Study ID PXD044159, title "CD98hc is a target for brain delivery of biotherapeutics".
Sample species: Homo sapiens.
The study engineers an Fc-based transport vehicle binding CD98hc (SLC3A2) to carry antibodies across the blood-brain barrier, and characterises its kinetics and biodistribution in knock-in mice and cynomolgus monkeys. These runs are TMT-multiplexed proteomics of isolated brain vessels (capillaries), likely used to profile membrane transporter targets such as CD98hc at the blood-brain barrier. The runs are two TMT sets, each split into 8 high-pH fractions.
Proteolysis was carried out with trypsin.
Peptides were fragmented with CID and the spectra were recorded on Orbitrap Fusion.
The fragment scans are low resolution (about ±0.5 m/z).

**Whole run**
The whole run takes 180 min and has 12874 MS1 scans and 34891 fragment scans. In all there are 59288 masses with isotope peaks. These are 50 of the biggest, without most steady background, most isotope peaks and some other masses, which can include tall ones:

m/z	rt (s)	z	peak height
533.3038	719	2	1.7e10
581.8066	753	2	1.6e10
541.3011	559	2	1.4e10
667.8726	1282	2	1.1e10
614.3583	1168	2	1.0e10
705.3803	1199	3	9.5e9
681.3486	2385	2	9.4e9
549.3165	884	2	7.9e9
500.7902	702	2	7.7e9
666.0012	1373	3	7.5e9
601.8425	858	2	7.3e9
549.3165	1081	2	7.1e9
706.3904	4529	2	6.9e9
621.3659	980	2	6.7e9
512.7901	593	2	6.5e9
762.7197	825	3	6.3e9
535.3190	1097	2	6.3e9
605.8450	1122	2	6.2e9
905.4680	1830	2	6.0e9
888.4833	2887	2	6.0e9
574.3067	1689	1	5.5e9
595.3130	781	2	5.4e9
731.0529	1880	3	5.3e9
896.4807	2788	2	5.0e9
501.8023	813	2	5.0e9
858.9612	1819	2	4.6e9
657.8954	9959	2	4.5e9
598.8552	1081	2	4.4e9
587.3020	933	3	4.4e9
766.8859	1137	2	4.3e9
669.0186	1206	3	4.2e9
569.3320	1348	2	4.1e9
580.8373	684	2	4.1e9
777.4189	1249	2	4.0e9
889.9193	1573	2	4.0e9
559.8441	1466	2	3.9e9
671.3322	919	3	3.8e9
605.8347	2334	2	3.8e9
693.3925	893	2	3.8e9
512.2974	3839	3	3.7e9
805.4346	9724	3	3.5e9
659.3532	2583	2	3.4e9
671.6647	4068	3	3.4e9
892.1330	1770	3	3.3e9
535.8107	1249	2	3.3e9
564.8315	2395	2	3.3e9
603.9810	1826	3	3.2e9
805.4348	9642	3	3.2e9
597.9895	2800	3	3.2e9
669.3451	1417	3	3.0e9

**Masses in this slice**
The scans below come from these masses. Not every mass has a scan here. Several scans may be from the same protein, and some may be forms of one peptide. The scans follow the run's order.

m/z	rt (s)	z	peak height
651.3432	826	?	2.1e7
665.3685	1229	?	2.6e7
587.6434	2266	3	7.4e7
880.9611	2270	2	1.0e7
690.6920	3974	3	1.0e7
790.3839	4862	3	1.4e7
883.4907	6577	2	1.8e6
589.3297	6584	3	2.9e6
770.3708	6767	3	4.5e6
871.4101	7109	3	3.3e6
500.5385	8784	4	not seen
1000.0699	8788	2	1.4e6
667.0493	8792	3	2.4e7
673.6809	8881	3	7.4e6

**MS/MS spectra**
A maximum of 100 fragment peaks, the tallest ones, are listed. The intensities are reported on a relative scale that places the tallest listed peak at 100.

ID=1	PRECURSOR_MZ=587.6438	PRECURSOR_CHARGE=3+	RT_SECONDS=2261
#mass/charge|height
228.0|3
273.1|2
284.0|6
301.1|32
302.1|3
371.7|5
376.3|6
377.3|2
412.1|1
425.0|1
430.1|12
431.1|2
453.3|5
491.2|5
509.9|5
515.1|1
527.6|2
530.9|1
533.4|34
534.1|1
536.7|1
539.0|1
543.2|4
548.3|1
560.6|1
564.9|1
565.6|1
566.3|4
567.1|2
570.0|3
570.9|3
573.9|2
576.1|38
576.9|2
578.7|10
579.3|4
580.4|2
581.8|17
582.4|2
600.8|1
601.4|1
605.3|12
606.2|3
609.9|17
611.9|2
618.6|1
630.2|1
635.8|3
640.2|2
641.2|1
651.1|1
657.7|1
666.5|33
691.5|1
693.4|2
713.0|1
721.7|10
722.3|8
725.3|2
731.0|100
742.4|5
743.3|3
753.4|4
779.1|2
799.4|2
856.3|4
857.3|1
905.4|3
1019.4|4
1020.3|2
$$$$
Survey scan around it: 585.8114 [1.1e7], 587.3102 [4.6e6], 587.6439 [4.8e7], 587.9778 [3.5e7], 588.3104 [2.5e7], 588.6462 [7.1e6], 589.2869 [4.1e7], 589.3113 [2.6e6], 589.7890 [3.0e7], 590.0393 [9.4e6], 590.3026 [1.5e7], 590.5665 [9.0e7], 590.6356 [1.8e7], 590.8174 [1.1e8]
Fragment ions:
273.1 → a_2
301.1 → b_2
376.3 → y_1
377.3 → y_1 isotope
430.1 → b_3
431.1 → b_3 isotope
453.3 → y_5++
491.2 → y_2
509.9 → y_6++
533.4 → y_11+++
543.2 → b_4
566.3 → y_7++
578.7 → b_9++
581.8 → precursor-H2O+++
605.3 → y_3
606.2 → y_3 isotope
609.9 → y_8++
635.8 → b_10++
666.5 → y_9++
693.4 → b_11++
721.7 → y_10-H2O++
731.0 → y_10++
742.4 → y_4
856.3 → b_7
857.3 → b_7 isotope
905.4 → y_5
1019.4 → b_8
1020.3 → b_8 isotope
Candidate peptides: {"YHEISIIYHNDK[TMT6plex]": "99%"}

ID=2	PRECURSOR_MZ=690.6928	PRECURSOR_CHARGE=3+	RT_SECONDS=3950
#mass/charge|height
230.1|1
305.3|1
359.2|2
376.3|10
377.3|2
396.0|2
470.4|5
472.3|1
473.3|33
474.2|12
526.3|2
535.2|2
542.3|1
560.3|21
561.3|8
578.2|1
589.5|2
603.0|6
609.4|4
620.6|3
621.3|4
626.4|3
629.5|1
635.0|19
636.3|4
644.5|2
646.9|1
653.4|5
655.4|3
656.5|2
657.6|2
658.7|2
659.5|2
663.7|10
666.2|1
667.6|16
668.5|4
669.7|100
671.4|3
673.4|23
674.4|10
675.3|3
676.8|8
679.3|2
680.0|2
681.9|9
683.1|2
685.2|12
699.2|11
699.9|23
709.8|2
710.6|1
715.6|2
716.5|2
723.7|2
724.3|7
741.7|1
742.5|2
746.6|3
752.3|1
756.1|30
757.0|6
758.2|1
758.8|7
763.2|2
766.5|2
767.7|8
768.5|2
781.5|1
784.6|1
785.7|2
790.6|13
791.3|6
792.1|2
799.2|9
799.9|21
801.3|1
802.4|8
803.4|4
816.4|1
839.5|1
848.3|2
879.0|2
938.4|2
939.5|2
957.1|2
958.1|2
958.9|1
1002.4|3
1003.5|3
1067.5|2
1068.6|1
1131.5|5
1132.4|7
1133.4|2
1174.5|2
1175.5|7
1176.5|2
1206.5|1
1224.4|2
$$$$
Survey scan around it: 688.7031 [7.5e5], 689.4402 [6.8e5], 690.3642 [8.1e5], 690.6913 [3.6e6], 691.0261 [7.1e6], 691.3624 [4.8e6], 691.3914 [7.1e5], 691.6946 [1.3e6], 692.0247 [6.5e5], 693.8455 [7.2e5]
Fragment ions:
359.2 → y_1-NH3
376.3 → y_1
377.3 → y_1 isotope
470.4 → y_6++
473.3 → y_2
474.2 → y_2 isotope
560.3 → y_3
561.3 → y_3 isotope
635.0 → b_8++
653.4 → b_3
655.4 → y_4-H2O
673.4 → y_4
674.4 → y_4 isotope
699.2 → b_9++
756.1 → b_10++
790.6 → b_11-H2O++ or y_11++
799.2 → b_11++
802.4 → y_5
803.4 → y_5 isotope
939.5 → y_6
1002.4 → b_6
1131.5 → b_7
Candidate peptides: {"[TMT6plex]-M[Oxidation]LYYGEEHELSPK[TMT6plex]": "99%"}

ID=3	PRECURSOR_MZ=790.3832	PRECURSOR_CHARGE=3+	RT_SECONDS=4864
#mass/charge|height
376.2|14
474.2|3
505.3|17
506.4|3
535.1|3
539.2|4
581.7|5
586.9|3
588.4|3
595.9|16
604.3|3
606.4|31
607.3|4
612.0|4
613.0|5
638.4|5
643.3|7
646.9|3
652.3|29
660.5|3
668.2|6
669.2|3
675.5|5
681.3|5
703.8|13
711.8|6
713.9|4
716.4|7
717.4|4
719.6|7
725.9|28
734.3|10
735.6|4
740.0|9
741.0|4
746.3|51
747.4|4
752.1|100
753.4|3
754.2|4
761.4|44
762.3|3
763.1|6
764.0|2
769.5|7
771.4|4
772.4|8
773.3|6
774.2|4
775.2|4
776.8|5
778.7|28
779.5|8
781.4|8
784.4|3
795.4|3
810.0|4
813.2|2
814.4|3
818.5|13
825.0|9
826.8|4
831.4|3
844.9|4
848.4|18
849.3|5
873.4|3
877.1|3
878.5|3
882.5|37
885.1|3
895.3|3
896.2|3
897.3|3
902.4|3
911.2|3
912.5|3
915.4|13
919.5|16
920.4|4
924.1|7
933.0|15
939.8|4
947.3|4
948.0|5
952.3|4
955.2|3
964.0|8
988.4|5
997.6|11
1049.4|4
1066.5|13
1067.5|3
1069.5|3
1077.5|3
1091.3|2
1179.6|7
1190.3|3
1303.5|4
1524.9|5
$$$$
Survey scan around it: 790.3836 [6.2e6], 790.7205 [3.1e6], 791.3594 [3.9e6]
Fragment ions:
376.2 → y_1
505.3 → y_2
506.4 → y_2 isotope
539.2 → b_9++
595.9 → b_10++
606.4 → y_3
607.3 → y_3 isotope
646.9 → y_9++
652.3 → b_11++
716.4 → y_4-H2O
725.9 → b_12++
734.3 → y_4
752.1 → y_17+++
761.4 → b_13++
795.4 → y_11++
818.5 → b_14++
831.4 → y_5-NH3
844.9 → y_12++
848.4 → y_5
849.3 → y_5 isotope
882.5 → b_15++
902.4 → y_6-NH3
919.5 → y_6
920.4 → y_6 isotope
933.0 → b_16++
964.0 → y_14++
997.6 → b_17++
1066.5 → y_7
1067.5 → y_7 isotope
1077.5 → b_9
1179.6 → y_8
1303.5 → b_11
Candidate peptides: {"DPDDHTVC[Carbamidomethyl]HLLFANQTEK[TMT6plex]": "99%"}

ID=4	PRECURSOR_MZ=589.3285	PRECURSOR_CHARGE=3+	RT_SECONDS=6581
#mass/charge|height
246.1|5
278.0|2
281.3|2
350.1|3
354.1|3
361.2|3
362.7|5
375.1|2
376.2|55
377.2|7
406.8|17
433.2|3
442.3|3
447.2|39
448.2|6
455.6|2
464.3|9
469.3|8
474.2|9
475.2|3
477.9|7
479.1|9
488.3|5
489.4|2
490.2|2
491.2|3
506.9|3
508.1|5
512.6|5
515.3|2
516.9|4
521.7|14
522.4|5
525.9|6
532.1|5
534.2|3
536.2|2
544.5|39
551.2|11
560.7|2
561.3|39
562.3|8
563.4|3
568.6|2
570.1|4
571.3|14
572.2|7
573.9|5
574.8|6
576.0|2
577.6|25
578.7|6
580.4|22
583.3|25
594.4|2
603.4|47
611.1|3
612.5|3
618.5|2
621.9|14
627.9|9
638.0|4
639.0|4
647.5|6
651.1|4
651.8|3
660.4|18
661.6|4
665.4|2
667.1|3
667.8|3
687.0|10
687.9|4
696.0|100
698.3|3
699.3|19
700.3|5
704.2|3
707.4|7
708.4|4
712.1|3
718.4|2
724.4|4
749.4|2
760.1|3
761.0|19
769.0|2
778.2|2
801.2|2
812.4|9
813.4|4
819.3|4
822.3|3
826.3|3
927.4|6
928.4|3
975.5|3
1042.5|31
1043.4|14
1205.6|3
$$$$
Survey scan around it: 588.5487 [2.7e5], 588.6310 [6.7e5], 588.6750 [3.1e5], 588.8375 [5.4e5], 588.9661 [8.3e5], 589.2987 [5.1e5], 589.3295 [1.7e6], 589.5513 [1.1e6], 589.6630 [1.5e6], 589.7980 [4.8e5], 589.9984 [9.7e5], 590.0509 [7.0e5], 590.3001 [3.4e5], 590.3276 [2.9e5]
Fragment ions:
376.2 → y_1
377.2 → y_1 isotope
406.8 → b_5++
442.3 → b_2
447.2 → y_2
448.2 → y_2 isotope
464.3 → b_6++
521.7 → b_7++
534.2 → y_7++
561.3 → y_3
562.3 → y_3 isotope
571.3 → b_3
572.2 → b_3 isotope
583.3 → precursor-H2O+++
603.4 → b_8++
660.4 → b_9++
687.0 → b_10-H2O++
696.0 → b_10++
699.3 → b_4
700.3 → b_4 isotope
724.4 → y_4
812.4 → b_5
813.4 → b_5 isotope
927.4 → b_6
928.4 → b_6 isotope
1042.5 → b_7
1043.4 → b_7 isotope
1205.6 → b_8
Candidate peptides: {"[TMT6plex]-VLEQLDDYNAK[TMT6plex]": "99%"}

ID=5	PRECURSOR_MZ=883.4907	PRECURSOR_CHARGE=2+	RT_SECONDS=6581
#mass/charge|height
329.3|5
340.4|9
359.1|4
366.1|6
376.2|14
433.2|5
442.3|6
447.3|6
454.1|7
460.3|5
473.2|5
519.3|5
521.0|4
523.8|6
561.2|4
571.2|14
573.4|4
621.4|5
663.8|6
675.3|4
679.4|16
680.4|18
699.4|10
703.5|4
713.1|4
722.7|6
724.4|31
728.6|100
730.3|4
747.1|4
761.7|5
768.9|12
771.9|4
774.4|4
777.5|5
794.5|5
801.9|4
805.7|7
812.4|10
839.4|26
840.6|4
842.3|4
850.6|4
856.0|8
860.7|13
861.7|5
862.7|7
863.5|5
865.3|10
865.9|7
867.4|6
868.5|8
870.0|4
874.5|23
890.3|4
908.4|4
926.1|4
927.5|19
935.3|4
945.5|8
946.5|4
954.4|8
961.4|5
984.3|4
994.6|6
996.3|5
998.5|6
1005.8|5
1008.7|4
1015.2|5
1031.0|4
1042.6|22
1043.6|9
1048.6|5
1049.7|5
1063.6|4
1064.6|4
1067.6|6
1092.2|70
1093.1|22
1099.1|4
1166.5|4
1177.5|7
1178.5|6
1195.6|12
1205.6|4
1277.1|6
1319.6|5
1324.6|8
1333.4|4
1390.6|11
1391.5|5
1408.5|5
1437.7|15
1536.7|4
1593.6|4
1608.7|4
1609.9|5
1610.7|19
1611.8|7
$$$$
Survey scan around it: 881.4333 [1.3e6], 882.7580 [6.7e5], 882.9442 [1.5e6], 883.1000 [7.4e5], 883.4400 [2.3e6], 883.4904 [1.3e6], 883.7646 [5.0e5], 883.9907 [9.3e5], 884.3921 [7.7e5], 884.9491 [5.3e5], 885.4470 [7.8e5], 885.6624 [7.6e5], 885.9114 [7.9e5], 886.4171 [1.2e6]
The same neutral mass as scan 4, at another charge and at about the same time. The peaks in common include that scan's b_4, b_5, b_6, b_7, b_8, y_1, y_2 and y_4.
Fragment ions:
329.3 → b_1
376.2 → y_1
442.3 → b_2
447.3 → y_2
571.2 → b_3
699.4 → b_4
724.4 → y_4
794.5 → b_5-H2O
812.4 → b_5
839.4 → y_5
874.5 → precursor-H2O++
927.5 → b_6
954.4 → y_6
1042.6 → b_7
1043.6 → b_7 isotope
1067.6 → y_7
1195.6 → y_8
1205.6 → b_8
1319.6 → b_9
1324.6 → y_9
1390.6 → b_10
1391.5 → b_10 isotope
1437.7 → y_10
Candidate peptides: {"[TMT6plex]-VLEQLDDYNAK[TMT6plex]": "99%"}

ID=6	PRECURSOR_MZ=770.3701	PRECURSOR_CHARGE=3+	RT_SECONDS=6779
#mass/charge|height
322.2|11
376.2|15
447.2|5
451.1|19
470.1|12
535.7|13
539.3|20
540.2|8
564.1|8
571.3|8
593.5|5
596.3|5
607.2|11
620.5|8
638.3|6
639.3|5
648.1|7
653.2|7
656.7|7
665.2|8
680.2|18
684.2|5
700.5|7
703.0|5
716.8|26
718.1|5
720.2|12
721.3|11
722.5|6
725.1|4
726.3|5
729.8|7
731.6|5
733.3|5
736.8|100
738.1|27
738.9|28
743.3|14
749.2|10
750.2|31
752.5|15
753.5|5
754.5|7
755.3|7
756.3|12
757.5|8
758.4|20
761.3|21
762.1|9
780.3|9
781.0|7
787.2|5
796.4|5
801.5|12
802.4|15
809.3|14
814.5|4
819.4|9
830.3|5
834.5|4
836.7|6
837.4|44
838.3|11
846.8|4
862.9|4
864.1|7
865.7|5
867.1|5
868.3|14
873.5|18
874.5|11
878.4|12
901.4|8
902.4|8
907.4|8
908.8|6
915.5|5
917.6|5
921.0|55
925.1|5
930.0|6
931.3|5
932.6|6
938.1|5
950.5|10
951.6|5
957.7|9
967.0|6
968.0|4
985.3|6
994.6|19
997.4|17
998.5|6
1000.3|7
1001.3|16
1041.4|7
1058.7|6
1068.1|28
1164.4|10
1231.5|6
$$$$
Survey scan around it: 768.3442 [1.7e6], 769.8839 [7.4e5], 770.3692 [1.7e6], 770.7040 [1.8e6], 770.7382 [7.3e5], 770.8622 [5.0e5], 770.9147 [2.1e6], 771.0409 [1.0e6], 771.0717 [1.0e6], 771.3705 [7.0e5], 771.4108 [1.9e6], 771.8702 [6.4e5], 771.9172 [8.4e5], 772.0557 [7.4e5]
Fragment ions:
322.2 → y_2
451.1 → y_3
607.2 → b_8-H2O++
665.2 → y_5
680.2 → b_9++
736.8 → b_10++
756.3 → b_11-H2O++
780.3 → y_6
837.4 → y_7
838.3 → y_7 isotope
868.3 → b_5
873.5 → b_13++
921.0 → b_14-H2O++
950.5 → y_8
951.6 → y_8 isotope
967.0 → y_16++
994.6 → b_15++
997.4 → b_6
998.5 → b_6 isotope
1068.1 → b_16++
1231.5 → b_8
Candidate peptides: {"[TMT6plex]-M[Oxidation]SQYLESM[Oxidation]QIGDTIEFR": "99%"}

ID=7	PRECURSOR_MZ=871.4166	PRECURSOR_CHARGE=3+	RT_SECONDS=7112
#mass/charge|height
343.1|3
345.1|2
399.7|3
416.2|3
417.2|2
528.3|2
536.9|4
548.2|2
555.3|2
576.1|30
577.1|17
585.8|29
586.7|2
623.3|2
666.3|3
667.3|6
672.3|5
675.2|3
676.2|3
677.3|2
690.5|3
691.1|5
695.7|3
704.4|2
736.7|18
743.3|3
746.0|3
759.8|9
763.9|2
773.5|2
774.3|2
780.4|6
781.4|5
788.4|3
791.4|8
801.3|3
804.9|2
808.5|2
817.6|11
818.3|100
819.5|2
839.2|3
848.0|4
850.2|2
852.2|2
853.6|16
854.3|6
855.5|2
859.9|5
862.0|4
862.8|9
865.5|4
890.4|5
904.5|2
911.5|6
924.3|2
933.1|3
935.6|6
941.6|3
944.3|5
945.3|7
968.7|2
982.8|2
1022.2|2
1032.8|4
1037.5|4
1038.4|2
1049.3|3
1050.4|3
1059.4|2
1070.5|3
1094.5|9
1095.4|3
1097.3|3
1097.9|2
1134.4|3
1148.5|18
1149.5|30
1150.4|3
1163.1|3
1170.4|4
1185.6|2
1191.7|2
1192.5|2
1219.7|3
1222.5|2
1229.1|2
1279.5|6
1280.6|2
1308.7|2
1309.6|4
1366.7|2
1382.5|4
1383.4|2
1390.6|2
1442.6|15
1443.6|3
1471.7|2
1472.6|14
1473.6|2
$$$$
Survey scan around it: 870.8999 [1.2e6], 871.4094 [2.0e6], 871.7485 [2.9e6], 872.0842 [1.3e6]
Fragment ions:
399.7 → b_5++
585.8 → b_8++
667.3 → b_9++
759.8 → b_11++
780.4 → b_5-H2O
788.4 → b_12++
791.4 → y_6
853.6 → b_13-NH3++
862.0 → b_13++
890.4 → y_7
911.5 → b_14++
1094.5 → y_9
1095.4 → y_9 isotope
1163.1 → b_18++
1219.7 → b_19++
1222.5 → y_10
1279.5 → y_11
1280.6 → y_11 isotope
1390.6 → b_10
1442.6 → y_12
1443.6 → y_12 isotope
Candidate peptides: {"[TMT6plex]-DRAPEAWDYGQGFVNEEMIR": "99%"}

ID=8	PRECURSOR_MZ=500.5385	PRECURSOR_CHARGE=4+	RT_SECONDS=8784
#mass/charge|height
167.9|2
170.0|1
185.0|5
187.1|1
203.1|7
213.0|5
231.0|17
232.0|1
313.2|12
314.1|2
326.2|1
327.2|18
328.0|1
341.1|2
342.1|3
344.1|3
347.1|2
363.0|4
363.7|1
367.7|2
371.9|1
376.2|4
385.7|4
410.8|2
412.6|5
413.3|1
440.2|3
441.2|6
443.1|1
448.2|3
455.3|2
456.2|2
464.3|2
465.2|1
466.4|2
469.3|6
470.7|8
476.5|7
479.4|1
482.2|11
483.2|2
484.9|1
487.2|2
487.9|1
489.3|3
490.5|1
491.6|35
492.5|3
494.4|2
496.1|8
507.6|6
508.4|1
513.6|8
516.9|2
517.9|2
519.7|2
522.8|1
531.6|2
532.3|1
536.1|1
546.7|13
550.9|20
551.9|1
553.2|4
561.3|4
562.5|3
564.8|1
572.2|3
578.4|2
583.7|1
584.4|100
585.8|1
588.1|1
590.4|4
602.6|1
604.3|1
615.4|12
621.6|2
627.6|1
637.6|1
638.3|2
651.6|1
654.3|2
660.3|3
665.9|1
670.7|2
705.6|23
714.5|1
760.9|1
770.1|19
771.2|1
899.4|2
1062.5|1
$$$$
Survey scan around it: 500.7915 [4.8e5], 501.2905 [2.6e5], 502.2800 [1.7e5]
Fragment ions:
203.1 → a_2
213.0 → b_2-H2O
231.0 → b_2
327.2 → b_3-NH3
344.1 → b_3
376.2 → y_1
385.7 → b_7++
441.2 → b_8-H2O++
469.3 → y_6++
470.7 → y_10-H2O+++
489.3 → y_2
546.7 → y_12-H2O+++
550.9 → y_7++
572.2 → b_5
584.4 → y_13-H2O+++
615.4 → y_8++
705.6 → y_10-H2O++
770.1 → y_11-H2O++
Candidate peptides: {"TELVEPTEYLVVHLK[TMT6plex]": "99%"}

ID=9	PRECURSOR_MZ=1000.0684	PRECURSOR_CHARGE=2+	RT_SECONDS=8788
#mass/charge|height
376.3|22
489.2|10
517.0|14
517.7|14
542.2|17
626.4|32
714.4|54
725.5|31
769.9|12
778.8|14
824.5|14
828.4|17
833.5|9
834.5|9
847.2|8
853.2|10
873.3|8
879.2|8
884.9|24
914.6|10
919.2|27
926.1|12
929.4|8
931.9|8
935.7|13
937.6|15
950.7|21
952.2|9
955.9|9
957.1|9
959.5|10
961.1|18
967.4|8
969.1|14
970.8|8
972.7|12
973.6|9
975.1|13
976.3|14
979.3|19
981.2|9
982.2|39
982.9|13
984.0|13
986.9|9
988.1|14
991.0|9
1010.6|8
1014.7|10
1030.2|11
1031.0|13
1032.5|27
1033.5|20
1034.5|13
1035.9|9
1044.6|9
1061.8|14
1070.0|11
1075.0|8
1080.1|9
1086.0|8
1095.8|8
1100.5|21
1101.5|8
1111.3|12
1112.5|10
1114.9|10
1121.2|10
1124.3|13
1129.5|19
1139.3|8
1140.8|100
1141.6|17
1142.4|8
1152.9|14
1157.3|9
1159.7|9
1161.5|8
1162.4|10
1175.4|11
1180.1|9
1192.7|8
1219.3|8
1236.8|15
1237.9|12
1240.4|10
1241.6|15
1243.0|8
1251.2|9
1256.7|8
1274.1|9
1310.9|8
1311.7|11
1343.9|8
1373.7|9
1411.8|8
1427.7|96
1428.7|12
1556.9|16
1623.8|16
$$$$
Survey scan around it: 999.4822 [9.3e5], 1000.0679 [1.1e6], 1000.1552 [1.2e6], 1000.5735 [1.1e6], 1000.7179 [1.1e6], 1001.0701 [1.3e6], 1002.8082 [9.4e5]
Fragment ions:
376.3 → y_1
626.4 → y_3
714.4 → y_10++
725.5 → y_4
824.5 → y_5
828.4 → y_12++
937.6 → y_6
991.0 → precursor-H2O++
1256.7 → b_11-H2O
1373.7 → b_12
1427.7 → y_10
1428.7 → y_10 isotope
1556.9 → y_11
1623.8 → b_14
Candidate peptides: {"TELVEPTEYLVVHLK[TMT6plex]": "99%"}

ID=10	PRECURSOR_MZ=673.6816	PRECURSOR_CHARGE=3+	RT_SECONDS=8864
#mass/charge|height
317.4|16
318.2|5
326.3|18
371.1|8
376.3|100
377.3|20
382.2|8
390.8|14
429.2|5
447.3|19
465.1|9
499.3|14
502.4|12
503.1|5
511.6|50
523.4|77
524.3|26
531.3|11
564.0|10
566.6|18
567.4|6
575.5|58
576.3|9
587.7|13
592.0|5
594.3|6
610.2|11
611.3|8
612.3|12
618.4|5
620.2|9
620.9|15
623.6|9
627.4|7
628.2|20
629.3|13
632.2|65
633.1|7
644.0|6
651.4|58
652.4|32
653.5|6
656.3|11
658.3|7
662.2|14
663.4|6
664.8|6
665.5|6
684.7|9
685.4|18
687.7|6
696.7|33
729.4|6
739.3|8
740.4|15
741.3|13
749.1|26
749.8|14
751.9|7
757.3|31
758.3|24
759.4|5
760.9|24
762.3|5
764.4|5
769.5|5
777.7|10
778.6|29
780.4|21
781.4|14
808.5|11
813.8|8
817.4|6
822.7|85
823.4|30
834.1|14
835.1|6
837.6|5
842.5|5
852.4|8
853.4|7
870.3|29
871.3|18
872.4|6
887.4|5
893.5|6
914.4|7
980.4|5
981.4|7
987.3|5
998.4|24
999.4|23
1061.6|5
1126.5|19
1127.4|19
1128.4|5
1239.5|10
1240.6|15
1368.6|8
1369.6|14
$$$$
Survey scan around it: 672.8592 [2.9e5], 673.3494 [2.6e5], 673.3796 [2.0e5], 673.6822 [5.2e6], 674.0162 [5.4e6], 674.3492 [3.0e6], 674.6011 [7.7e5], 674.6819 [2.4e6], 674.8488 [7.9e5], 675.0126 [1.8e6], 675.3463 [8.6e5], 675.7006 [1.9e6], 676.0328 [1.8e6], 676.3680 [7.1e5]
Fragment ions:
326.3 → y_3++
376.3 → y_1
377.3 → y_1 isotope
390.8 → y_4++
447.3 → y_5++
465.1 → b_4
511.6 → y_6++
523.4 → y_2
524.3 → y_2 isotope
564.0 → b_9++
575.5 → y_7++
610.2 → b_5-H2O
620.2 → b_10++
628.2 → b_5
632.2 → y_8++
651.4 → y_3
652.4 → y_3 isotope
696.7 → y_9++
739.3 → b_6-H2O
749.1 → b_12++
757.3 → b_6
780.4 → y_4
781.4 → y_4 isotope
822.7 → b_13++
842.5 → y_11++
852.4 → b_7-H2O
870.3 → b_7
871.3 → b_7 isotope
893.5 → y_5
980.4 → b_8-H2O
981.4 → b_8-NH3
998.4 → b_8
1126.5 → b_9
1239.5 → b_10
1368.6 → b_11
Candidate peptides: {"FSTEYELQQLEQFK[TMT6plex]": "99%"}

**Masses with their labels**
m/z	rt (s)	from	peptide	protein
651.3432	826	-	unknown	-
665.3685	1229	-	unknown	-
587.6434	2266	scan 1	YHEISIIYHNDK[TMT6plex]	LAMA4
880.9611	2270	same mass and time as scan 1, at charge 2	YHEISIIYHNDK[TMT6plex]	LAMA4
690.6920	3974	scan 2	[TMT6plex]-M[Oxidation]LYYGEEHELSPK[TMT6plex]	LAMA4
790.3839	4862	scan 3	DPDDHTVC[Carbamidomethyl]HLLFANQTEK[TMT6plex]	CYB5R3
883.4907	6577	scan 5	[TMT6plex]-VLEQLDDYNAK[TMT6plex]	LAMA4
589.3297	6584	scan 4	[TMT6plex]-VLEQLDDYNAK[TMT6plex]	LAMA4
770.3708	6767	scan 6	[TMT6plex]-M[Oxidation]SQYLESM[Oxidation]QIGDTIEFR	CYB5R3
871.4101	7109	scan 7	[TMT6plex]-DRAPEAWDYGQGFVNEEMIR	CYB5R3
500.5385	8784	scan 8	TELVEPTEYLVVHLK[TMT6plex]	ANPEP
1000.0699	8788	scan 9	TELVEPTEYLVVHLK[TMT6plex]	ANPEP
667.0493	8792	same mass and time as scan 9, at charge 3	TELVEPTEYLVVHLK[TMT6plex]	ANPEP
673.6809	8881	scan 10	FSTEYELQQLEQFK[TMT6plex]	ANPEP

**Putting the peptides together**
- Scans 1, 2, 4 and 5: 3 peptides of Laminin subunit alpha-4 (LAMA4, Q16363). These scans cover residues 402-414, 474-484 and 1136-1147 of its 1823 residues.
- Scans 3, 6 and 7: 3 peptides of NADH-cytochrome b5 reductase 3 (CYB5R3, P00387). These scans cover residues 127-143, 197-214 and 240-259 of its 301 residues.
- Scans 8, 9 and 10: 2 peptides of Aminopeptidase N (ANPEP, P15144). These scans cover residues 153-167 and 909-922 of its 967 residues.